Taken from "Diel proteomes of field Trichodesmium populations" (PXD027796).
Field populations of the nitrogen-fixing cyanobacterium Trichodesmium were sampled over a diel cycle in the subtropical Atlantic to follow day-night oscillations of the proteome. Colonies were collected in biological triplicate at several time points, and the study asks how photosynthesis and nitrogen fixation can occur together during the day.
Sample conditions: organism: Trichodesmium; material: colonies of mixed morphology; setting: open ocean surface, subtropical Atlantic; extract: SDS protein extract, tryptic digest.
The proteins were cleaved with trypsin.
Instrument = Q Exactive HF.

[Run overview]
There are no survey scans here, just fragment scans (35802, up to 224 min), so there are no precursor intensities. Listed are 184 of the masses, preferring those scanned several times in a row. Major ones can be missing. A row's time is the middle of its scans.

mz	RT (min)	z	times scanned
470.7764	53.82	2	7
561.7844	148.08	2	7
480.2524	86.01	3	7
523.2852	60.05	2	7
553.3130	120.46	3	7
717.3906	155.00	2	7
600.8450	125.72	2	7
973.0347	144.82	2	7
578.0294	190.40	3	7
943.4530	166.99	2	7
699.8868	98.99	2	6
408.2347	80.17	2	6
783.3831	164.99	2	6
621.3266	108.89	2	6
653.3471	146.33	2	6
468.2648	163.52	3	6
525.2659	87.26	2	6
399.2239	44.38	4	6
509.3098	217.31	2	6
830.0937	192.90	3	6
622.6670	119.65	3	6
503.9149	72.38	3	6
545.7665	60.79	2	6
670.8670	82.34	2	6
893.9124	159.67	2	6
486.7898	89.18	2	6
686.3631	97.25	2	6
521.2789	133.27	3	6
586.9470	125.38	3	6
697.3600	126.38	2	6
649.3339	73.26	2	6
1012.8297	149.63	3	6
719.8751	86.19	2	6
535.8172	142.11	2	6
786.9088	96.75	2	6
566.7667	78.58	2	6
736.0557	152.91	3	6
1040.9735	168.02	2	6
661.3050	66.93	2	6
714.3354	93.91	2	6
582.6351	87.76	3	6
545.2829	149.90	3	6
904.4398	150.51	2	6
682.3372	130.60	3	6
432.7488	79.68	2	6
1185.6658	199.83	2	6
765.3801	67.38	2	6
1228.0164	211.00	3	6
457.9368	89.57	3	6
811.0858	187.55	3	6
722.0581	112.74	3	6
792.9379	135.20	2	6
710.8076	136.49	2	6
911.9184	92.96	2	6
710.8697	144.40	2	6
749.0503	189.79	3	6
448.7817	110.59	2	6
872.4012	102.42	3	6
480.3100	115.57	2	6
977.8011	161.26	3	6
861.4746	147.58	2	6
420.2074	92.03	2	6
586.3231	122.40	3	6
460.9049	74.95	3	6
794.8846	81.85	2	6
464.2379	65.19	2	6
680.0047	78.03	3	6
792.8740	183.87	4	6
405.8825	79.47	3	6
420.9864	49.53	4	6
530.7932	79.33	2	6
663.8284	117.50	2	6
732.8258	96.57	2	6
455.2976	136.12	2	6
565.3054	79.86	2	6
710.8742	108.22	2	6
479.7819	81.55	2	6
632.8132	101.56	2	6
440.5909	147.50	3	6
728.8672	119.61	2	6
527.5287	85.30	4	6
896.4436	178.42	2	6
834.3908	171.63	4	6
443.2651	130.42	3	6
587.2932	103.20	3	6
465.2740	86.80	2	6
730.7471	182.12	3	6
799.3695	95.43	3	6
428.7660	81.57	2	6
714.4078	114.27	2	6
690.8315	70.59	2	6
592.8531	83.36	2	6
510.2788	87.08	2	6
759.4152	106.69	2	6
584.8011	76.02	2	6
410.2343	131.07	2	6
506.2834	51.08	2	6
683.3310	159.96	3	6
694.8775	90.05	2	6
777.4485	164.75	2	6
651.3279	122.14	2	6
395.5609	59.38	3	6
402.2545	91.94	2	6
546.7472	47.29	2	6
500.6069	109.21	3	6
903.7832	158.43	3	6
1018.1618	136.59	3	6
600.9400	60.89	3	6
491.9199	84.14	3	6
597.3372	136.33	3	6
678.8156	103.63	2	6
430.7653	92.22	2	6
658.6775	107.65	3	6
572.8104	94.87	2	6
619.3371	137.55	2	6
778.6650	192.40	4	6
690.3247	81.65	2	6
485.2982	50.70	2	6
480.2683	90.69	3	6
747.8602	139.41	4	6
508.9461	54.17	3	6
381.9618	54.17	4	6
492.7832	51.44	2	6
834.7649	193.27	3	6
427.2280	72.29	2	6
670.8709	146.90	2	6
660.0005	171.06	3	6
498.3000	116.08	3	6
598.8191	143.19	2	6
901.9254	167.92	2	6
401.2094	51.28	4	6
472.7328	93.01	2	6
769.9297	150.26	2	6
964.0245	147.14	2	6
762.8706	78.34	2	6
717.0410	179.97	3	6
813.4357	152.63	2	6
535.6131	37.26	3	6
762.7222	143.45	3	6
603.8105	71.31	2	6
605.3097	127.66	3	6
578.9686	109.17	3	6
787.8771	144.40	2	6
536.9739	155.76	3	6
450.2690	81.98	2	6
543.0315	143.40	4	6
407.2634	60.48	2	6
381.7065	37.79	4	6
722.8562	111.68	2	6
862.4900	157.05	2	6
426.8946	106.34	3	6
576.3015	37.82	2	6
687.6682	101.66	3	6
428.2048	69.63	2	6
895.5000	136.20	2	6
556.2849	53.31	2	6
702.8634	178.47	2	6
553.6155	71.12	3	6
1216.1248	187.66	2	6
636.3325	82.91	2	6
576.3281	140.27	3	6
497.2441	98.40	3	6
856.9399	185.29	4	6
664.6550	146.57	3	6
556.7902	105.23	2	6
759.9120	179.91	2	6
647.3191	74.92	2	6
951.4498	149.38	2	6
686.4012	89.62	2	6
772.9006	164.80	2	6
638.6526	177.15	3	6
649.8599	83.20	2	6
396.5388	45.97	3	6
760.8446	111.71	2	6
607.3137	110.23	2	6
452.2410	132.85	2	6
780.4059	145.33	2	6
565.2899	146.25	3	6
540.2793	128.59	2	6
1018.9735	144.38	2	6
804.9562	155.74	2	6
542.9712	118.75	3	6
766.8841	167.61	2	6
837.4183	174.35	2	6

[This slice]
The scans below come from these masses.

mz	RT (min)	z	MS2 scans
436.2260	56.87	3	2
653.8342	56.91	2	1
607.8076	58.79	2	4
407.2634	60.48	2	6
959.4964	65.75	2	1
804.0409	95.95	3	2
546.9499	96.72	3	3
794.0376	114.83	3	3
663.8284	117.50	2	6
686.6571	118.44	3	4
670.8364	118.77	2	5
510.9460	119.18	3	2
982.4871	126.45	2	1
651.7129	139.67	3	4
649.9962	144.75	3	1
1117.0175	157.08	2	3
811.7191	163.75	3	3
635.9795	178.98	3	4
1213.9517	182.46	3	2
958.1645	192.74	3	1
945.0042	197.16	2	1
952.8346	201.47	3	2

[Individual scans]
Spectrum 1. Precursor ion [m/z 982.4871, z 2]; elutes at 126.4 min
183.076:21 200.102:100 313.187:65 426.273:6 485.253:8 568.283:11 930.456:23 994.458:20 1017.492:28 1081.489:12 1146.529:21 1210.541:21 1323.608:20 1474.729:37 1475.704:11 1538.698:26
Fragment ions: b2-NH3 (183.08); b2 (200.10); b3 (313.19); b4 (426.27); y3 (485.25); y7-CH4SO (930.46); y7 (994.46); y8-CH4SO (1017.49); y8 (1081.49); y9-CH4SO (1146.53); y9 (1210.54); y10 (1323.61); y12 (1538.70)
Putative peptide: AQIISQLESPHQM[Oxidation]FYR
Confidence: 99%

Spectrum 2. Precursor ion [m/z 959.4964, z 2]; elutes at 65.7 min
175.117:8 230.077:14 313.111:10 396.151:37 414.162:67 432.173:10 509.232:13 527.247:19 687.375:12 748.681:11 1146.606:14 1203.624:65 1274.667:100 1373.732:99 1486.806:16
Fragment ions: no ion series assigned
Putative peptide: unidentified

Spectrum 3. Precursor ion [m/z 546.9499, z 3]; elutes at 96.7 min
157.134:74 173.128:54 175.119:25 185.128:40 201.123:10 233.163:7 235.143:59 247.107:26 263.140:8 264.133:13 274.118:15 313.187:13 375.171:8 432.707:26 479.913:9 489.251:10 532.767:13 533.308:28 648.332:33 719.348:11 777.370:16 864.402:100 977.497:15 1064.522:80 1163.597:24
Fragment ions: a2 (157.13); internal SL-CO (173.13); y1 (175.12); b2 (185.13); internal SL (201.12); internal YV-CO (235.14); internal YV (263.14); b3 (313.19); y7^2+ (432.71); y8^2+ (489.25); y9^2+ (532.77); y4 (533.31); y5 (648.33); y12-NH3^2+ (719.35); y6 (777.37); y7 (864.40); y8 (977.50); y9 (1064.52); y10 (1163.60)
Putative peptide: ALQYVSLSEDTKER
Confidence: 99%

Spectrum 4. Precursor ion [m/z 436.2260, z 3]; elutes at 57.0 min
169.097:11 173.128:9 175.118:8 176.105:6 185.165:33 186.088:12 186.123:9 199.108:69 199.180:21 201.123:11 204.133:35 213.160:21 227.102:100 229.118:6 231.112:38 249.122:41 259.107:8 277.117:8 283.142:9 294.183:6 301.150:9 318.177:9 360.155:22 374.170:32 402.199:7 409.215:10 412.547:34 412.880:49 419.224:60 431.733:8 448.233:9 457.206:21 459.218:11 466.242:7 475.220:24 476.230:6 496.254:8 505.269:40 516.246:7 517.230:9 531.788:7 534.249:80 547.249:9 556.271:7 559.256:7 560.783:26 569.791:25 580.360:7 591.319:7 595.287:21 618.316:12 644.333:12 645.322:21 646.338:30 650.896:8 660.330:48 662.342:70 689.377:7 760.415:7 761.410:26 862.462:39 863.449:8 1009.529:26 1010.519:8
Fragment ions: b2 (169.10); y2-H2O (186.12); y2 (204.13); y3-NH3 (301.15); y3 (318.18); internal PEF (374.17); y4-NH3 (402.20); y11^3+ (412.55); y11^3+ 13C (412.88); y4 (419.22); y8^2+ (431.73); internal KDTN (459.22); internal PEFT (475.22); y9^2+ (505.27); y5-H2O (516.25); y5-NH3 (517.23); y5 (534.25); y10-H2O^2+ (560.78); y10^2+ (569.79); y11^2+ (618.32); y6-H2O (644.33); b6 (645.32); y6 (662.34); y7 (761.41); y8 (862.46); y9 (1009.53)
Putative peptide: APEFTVKDTNGK
Confidence: 99%

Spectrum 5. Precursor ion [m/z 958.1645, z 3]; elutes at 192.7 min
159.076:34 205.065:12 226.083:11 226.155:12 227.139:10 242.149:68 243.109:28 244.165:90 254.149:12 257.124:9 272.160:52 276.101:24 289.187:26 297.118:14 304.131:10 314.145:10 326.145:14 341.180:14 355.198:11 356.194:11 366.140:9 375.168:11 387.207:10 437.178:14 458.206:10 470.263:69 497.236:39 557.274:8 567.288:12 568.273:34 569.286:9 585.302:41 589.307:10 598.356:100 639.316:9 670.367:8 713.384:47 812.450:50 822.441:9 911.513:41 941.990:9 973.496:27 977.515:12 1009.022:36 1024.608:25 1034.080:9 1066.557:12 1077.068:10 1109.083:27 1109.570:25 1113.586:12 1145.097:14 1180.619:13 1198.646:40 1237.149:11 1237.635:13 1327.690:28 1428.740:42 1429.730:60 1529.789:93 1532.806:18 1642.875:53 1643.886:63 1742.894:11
Fragment ions: b2 (159.08); internal GM[Oxidation] (205.07); y2-H2O (226.16); y2-NH3 (227.14); internal LQ (242.15); internal QN (243.11); y2 (244.17); b3-H2O (254.15); internal NAA (257.12); b3 (272.16); internal AGM[Oxidation] (276.10); internal GM[Oxidation]V (304.13); internal QNA (314.15); internal DKP (341.18); y3-H2O (355.20); internal LQN (356.19); internal AGM[Oxidation]V (375.17); internal C[Carbamidomethyl]II (387.21); y4 (470.26); b5-NH3 (497.24); b6-H2O (567.29); b6-NH3 (568.27); b6 (585.30); y5 (598.36); b7-NH3 (639.32); y6 (713.38); y7 (812.45); y17^2+ (973.50); y18^2+ (1009.02); y20^2+ (1109.08); y10 (1198.65); y23^2+ (1237.15); y11 (1327.69); y12 (1428.74); y13 (1529.79); y14 (1642.88); y14 13C (1643.89)
Putative peptide: SALQNAASIAGM[Oxidation]VLTTEC[Carbamidomethyl]IIVDKPEPK
Confidence: 99%

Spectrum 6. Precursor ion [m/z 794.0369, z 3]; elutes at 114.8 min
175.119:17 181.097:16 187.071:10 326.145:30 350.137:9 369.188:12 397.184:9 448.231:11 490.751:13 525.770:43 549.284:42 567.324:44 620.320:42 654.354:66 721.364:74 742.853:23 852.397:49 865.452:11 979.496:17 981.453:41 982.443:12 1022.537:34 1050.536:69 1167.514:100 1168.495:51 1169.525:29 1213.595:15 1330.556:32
Fragment ions: y1 (175.12); internal GE (187.07); internal PGGN (326.15); internal YGE (350.14); b3 (369.19); internal PGGNA (397.18); y3 (448.23); b11^2+ (525.77); y4 (549.28); b5 (567.32); y5 (620.32); b6 (654.35); y6 (721.36); y7 (852.40); b9 (865.45); b10 (979.50); y8 (981.45); a11 (1022.54); b11 (1050.54); y10 (1167.51); b12 (1213.60); y11 (1330.56)
Putative peptide: RPDVVSPGGNAYGEEMTATC[Carbamidomethyl]LR
Confidence: 99%

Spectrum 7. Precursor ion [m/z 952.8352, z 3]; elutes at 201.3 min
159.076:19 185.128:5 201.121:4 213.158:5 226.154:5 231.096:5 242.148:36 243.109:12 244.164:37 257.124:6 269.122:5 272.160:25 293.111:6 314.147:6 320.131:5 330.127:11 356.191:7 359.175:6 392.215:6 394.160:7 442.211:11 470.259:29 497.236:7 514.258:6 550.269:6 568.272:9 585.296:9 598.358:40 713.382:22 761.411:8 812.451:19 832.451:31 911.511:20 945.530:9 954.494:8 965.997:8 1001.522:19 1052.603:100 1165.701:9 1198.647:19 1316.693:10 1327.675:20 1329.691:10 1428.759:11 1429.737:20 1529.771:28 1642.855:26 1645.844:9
Against scan 5, this peptide measures about 15.99 Da lighter. Recurring here: scan 5's y2, y4, y5, y6, y7, y10, y11 and y14.
Fragment ions: b2 (159.08); internal AL (185.13); internal SI (201.12); internal VL (213.16); y2-H2O (226.15); internal TE (231.10); internal LQ (242.15); internal QN (243.11); y2 (244.16); internal NAA (257.12); b3 (272.16); internal QNA (314.15); internal LQN (356.19); internal AGMV (359.18); y4 (470.26); b5-NH3 (497.24); b5 (514.26); b6-NH3 (568.27); b6 (585.30); y5 (598.36); y6 (713.38); y7 (812.45); y10 (1198.65); y11 (1327.68); b15 (1428.76); b16 (1529.77); y14 (1642.86)
Putative peptide: SALQNAASIAGMVLTTEC[Carbamidomethyl]IIVDKPEPK
Confidence: 99%

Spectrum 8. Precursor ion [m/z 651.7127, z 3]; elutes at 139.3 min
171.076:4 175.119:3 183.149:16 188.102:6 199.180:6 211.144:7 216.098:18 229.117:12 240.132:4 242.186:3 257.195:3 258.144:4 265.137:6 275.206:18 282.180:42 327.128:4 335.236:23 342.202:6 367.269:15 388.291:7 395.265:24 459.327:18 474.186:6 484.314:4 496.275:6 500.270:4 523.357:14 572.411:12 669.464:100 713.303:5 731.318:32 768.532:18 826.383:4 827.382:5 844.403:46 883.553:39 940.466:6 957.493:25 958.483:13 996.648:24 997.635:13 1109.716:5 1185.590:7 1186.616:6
Fragment ions: no ion series assigned
Putative peptide: unknown

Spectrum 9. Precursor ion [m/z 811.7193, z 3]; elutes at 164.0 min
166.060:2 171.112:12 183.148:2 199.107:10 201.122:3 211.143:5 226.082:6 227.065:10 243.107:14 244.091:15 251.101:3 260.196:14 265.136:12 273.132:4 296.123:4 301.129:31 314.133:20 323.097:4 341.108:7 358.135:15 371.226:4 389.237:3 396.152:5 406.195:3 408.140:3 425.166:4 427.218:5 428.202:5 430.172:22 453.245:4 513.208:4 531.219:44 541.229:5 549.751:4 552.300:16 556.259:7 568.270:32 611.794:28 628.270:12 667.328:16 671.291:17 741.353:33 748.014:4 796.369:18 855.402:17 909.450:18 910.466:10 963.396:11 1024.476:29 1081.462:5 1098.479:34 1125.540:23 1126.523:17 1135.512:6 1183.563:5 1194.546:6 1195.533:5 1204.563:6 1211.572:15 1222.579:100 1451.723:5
Fragment ions: no ion series assigned
Putative peptide: not identified

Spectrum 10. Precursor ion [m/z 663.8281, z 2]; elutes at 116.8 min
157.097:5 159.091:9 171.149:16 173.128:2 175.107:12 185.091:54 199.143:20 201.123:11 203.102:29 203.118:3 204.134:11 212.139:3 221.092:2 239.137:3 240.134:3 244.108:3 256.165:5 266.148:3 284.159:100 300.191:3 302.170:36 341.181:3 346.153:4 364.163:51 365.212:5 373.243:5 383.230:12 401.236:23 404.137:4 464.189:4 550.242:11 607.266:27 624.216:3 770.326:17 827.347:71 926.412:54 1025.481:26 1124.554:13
Fragment ions: internal VG (157.10); Imm-W (159.09); internal VV-CO (171.15); internal TV-CO (173.13); a2 (175.11); b2-H2O (185.09); internal VV (199.14); internal TV (201.12); b2 (203.10); y2 (204.13); internal GY (221.09); internal GW (244.11); internal VVG (256.17); b3-H2O (284.16); internal TVV (300.19); b3 (302.17); y3-H2O (346.15); y3 (364.16); a4 (373.24); b4-H2O (383.23); b4 (401.24); internal GWC[Carbamidomethyl] (404.14); internal GYGW (464.19); y4 (550.24); y5 (607.27); y6 (770.33); y7 (827.35); y8 (926.41); y9 (1025.48); y10 (1124.55)
Putative peptide: TTVVVGYGWC[Carbamidomethyl]GK
Confidence: 99%

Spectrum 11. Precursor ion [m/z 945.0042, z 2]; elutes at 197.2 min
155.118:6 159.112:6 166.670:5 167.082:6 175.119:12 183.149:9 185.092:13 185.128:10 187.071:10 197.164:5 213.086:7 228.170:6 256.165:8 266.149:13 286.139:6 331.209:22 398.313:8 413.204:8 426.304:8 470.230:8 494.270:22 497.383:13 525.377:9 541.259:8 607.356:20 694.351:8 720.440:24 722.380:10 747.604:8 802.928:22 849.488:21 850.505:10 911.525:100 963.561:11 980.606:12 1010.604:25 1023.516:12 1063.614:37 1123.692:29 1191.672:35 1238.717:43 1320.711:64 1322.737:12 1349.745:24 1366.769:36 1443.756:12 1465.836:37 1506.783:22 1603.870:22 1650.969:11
Fragment ions: y1 (175.12); b3 (286.14); y3 (331.21); internal EPSV (413.20); y4 (494.27); internal PSVEQ (541.26); y5 (607.36); y6 (720.44); y7 (849.49); y9 (1063.61); y10 (1191.67); y11 (1320.71); y14 (1603.87)
Putative peptide: VGEPSVEQTIEILYGVR
Confidence: 99%

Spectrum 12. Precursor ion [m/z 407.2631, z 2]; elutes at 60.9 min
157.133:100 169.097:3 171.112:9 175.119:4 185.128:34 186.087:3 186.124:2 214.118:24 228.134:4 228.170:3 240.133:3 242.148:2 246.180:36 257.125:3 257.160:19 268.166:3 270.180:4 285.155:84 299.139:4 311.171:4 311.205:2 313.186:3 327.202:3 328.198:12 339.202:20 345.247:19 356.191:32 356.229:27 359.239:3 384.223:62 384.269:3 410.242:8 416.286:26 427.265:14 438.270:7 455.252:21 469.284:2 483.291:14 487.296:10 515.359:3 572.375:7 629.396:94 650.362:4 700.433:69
Fragment ions: a2 (157.13); internal VA (171.11); b2 (185.13); internal AGG (186.09); internal GGV (214.12); internal GVA (228.13); y2-H2O (228.17); b3 (242.15); y2 (246.18); internal VAV (270.18); internal AGGV (285.16); internal GVAV (327.20); y3 (345.25); y4 (416.29); y5 (515.36); y6 (572.38); y7 (629.40); y8 (700.43)
Putative peptide: LAGGVAVVK
Confidence: 98%

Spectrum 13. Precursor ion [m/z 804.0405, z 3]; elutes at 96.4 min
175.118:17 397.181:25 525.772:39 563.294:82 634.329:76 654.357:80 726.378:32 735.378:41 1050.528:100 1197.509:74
Fragment ions: y1 (175.12); internal PGGNA (397.18); b11^2+ (525.77); y4 (563.29); y5 (634.33); b6 (654.36); y6 (735.38); b11 (1050.53); y10 (1197.51)
Putative peptide: RPDVVSPGGNAYGEEM[Oxidation]TATC[Propionamide]LR
Confidence: 40%
Other contenders: something unlisted, 60%

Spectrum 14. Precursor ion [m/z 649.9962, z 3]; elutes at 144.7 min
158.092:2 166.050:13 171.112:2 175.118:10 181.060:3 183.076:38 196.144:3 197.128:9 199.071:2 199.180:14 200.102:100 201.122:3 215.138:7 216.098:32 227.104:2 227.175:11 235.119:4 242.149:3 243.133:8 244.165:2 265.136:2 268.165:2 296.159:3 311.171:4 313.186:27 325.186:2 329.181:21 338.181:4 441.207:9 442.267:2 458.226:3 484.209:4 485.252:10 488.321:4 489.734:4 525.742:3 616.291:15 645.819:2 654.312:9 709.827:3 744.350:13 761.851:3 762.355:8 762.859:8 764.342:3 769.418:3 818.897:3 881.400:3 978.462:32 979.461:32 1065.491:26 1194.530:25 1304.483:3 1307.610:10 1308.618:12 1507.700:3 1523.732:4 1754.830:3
Relative to scan 1, the neutral mass is about 15.99 Da lighter. Recurring here: scan 1's b2, b3 and y3. Shifted by that mass: that scan's y7 to 978.46, y8 to 1065.49, y9 to 1194.53, y10 to 1307.61.
Fragment ions: y1-NH3 (158.09); y1 (175.12); b2-NH3 (183.08); internal II-CO (199.18); b2 (200.10); internal IS (201.12); internal LE-CO (215.14); internal SQ (216.10); internal II (227.18); internal PH (235.12); internal QI (242.15); internal LE (243.13); b3-NH3 (296.16); internal ISQ-H2O (311.17); b3 (313.19); internal ISQ (329.18); y2 (338.18); y6^2+ (441.21); internal QIIS (442.27); internal SQLE (458.23); y3 (485.25); y7^2+ (489.73); y4 (616.29); y10^2+ (654.31); y11-NH3^2+ (709.83); y5 (744.35); y12^2+ (761.85); y6 (881.40); y7 (978.46); y7 13C (979.46); y8 (1065.49); y9 (1194.53); y10 (1307.61); y10 13C (1308.62)
Putative peptide: AQIISQLESPHQMFYR
Confidence: 99%

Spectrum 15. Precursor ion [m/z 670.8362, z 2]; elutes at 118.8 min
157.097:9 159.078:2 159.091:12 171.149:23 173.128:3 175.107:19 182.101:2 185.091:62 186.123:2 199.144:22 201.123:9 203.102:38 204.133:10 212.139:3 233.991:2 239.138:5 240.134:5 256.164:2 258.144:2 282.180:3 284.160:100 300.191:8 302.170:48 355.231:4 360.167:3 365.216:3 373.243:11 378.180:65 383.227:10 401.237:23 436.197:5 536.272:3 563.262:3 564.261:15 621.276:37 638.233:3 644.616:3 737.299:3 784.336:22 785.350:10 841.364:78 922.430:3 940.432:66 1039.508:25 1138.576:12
Relative to scan 10, this peptide measures about 14.02 Da heavier. Recurring here: scan 10's b2, b3, b4 and y2. Moved by the same mass: scan 10's y3 to 378.18, y4 to 564.26, y5 to 621.28, y6 to 784.34, y7 to 841.36.
Fragment ions: internal VG (157.10); Imm-W (159.09); internal VV-CO (171.15); internal TV-CO (173.13); a2 (175.11); b2-H2O (185.09); y2-H2O (186.12); internal VV (199.14); internal TV (201.12); b2 (203.10); y2 (204.13); internal VVG (256.16); internal TVV-H2O (282.18); b3-H2O (284.16); internal TVV (300.19); b3 (302.17); internal VVVG (355.23); y3-H2O (360.17); a4 (373.24); y3 (378.18); b4-H2O (383.23); b4 (401.24); y4 (564.26); y5 (621.28); y6 (784.34); y7 (841.36); y8 (940.43); y9 (1039.51); y10 (1138.58)
Putative peptide: TTVVVGYGWC[Propionamide]GK
Confidence: 90%

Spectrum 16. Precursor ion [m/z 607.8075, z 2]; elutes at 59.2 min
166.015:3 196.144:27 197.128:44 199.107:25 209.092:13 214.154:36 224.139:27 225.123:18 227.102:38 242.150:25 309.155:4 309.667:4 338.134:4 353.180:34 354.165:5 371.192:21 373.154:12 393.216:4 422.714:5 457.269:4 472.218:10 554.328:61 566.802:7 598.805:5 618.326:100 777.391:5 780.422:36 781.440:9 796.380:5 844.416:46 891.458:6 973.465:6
Fragment ions: internal EP-CO (199.11); internal EP-H2O (209.09); a2 (214.15); b2-H2O (224.14); b2-NH3 (225.12); internal EP (227.10); b2 (242.15); y6^2+ (309.67); b3-H2O (353.18); b3-NH3 (354.17); b3 (371.19); internal PGAM[Oxidation] (373.15); y3 (393.22); y8^2+ (422.71); internal PGAM[Oxidation]V (472.22); y6-CH4SO (554.33); precursor-H2O^2+ (598.81); y6 (618.33); y8-CH4SO (780.42); y8 (844.42); y9 (973.47)
Putative peptide: QLEPEPGAM[Oxidation]VK
Confidence: 90%

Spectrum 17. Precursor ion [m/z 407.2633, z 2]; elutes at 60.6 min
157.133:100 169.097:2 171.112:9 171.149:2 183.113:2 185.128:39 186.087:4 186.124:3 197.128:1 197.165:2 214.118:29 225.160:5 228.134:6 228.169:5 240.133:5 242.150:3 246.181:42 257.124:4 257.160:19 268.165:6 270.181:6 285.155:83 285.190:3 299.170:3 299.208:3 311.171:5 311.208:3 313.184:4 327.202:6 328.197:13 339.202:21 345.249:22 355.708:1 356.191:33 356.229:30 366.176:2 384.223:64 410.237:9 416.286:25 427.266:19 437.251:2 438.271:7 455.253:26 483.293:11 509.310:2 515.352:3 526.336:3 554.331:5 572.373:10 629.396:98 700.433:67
The same precursor as scan 12 and at about the same time. The peaks in common include that scan's b3, y2, y3, y4, y5, y6, y7 and y8.
Fragment ions: a2 (157.13); internal VA (171.11); b2 (185.13); internal AGG (186.09); internal GGV (214.12); internal GVA (228.13); y2-H2O (228.17); b3 (242.15); y2 (246.18); internal VAV (270.18); internal AGGV (285.16); b4 (299.17); internal GVAV (327.20); y3 (345.25); y4 (416.29); y5 (515.35); y6 (572.37); y7 (629.40); y8 (700.43)
Putative peptide: LAGGVAVVK
Confidence: 98%

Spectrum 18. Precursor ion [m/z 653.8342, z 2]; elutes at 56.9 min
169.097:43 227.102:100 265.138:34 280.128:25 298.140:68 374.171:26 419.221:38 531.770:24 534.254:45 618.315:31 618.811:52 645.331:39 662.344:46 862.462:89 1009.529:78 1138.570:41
The same neutral mass as scan 4, at another charge and at about the same time. Shared peaks include scan 4's b2, b6, y4, y5, y6, y8, y9 and y11^2+.
Fragment ions: b2 (169.10); internal PE (227.10); b3-H2O (280.13); b3 (298.14); internal PEF (374.17); y4 (419.22); y5 (534.25); y11^2+ (618.32); b6 (645.33); y6 (662.34); y8 (862.46); y9 (1009.53); y10 (1138.57)
Putative peptide: APEFTVKDTNGK
Confidence: 99%

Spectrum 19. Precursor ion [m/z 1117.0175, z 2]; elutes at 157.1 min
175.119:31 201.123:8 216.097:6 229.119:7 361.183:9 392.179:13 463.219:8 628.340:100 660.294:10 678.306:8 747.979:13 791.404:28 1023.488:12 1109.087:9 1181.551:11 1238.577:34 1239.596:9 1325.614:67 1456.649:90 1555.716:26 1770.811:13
Fragment ions: y1 (175.12); a2 (201.12); internal NT (216.10); b2 (229.12); y3 (361.18); b3 (392.18); b4 (463.22); y6 (628.34); b6-H2O (660.29); b6 (678.31); y7 (791.40); y9 (1023.49); y11 (1181.55); y12 (1238.58); y13 (1325.61); y14 (1456.65); y15 (1555.72); y17 (1770.81)
Putative peptide: DLYANTVMSGGTTMYPGIADR
Confidence: 99%

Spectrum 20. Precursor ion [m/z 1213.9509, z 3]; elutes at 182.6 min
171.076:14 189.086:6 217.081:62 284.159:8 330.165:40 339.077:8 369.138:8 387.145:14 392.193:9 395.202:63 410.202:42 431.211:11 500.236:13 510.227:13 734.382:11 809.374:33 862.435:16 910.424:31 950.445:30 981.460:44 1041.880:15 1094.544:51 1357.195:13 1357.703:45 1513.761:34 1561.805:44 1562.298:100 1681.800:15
Fragment ions: a2 (189.09); b2 (217.08); b3 (330.17); y3 (395.20); internal PPSQ (410.20); b4 (431.21); b5-H2O (500.24); y4 (510.23); y7 (809.37); y8 (910.42); y9 (981.46); y10 (1094.54); y24^2+ (1357.20); y28^2+ (1561.81); y28^2+ 13C (1562.30)
Putative peptide: SEITSPPSQPVQQPELKIEENTILATGLEDYGR
Confidence: 90%

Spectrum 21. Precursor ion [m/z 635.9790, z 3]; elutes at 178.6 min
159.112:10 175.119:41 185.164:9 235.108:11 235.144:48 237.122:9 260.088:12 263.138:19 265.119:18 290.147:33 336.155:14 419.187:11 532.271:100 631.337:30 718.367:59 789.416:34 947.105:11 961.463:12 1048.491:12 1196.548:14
Fragment ions: no ion series assigned
Putative peptide: not identified

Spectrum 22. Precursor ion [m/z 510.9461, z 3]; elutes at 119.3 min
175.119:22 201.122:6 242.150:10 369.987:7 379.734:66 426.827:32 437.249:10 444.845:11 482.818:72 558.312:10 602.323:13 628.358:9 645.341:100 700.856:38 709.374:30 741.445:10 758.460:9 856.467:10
Fragment ions: y1 (175.12); internal SL (201.12); b2 (242.15); y6^2+ (379.73); y7^2+ (437.25); y9^2+ (558.31); y5-NH3 (628.36); y11^2+ (645.34); y12-NH3^2+ (700.86); y12^2+ (709.37); y6-NH3 (741.45); y6 (758.46); y7-NH3 (856.47)
Putative peptide: IQSSLEDISNRLR
Confidence: 99%

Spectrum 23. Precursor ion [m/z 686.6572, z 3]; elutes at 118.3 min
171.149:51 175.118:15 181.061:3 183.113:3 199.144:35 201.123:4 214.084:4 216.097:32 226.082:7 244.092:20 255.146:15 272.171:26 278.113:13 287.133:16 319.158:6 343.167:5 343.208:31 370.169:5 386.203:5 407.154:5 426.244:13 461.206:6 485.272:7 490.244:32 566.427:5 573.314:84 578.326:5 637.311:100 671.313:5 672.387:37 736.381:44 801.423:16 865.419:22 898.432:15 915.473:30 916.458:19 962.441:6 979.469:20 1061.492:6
Fragment ions: a2 (171.15); y1 (175.12); b2 (199.14); internal SQ (216.10); internal NE-H2O (226.08); internal NE (244.09); y2-NH3 (255.15); y2 (272.17); internal YN (278.11); internal SQA (287.13); y5^2+ (319.16); y3 (343.21); internal VSQA (386.20); internal YNE (407.15); y4-CH4SO (426.24); b5 (485.27); y4 (490.24); y5-CH4SO (573.31); y5 (637.31); y6 (736.38); y7-CH4SO (801.42); y7 (865.42); b10-H2O (898.43); y8-CH4SO (915.47); y8-NH3 (962.44); y8 (979.47); b11-H2O (1061.49)
Putative peptide: VVSQATGDGTYNEVFM[Oxidation]APR
Confidence: 99%

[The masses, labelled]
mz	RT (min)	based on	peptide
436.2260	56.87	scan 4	APEFTVKDTNGK
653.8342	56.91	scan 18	APEFTVKDTNGK
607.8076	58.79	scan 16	QLEPEPGAM[Oxidation]VK
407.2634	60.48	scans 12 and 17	LAGGVAVVK
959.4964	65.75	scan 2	unknown
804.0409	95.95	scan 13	RPDVVSPGGNAYGEEM[Oxidation]TATC[Propionamide]LR (only a guess)
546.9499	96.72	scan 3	ALQYVSLSEDTKER
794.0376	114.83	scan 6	RPDVVSPGGNAYGEEMTATC[Carbamidomethyl]LR
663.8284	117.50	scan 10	TTVVVGYGWC[Carbamidomethyl]GK
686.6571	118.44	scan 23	VVSQATGDGTYNEVFM[Oxidation]APR
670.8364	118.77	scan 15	TTVVVGYGWC[Propionamide]GK
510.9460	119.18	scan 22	IQSSLEDISNRLR
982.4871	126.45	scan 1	AQIISQLESPHQM[Oxidation]FYR
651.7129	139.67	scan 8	unknown
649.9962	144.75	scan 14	AQIISQLESPHQMFYR
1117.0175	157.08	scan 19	DLYANTVMSGGTTMYPGIADR
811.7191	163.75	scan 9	unknown
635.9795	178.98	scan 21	unknown
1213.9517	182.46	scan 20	SEITSPPSQPVQQPELKIEENTILATGLEDYGR
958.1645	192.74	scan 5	SALQNAASIAGM[Oxidation]VLTTEC[Carbamidomethyl]IIVDKPEPK
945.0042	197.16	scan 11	VGEPSVEQTIEILYGVR
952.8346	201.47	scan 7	SALQNAASIAGMVLTTEC[Carbamidomethyl]IIVDKPEPK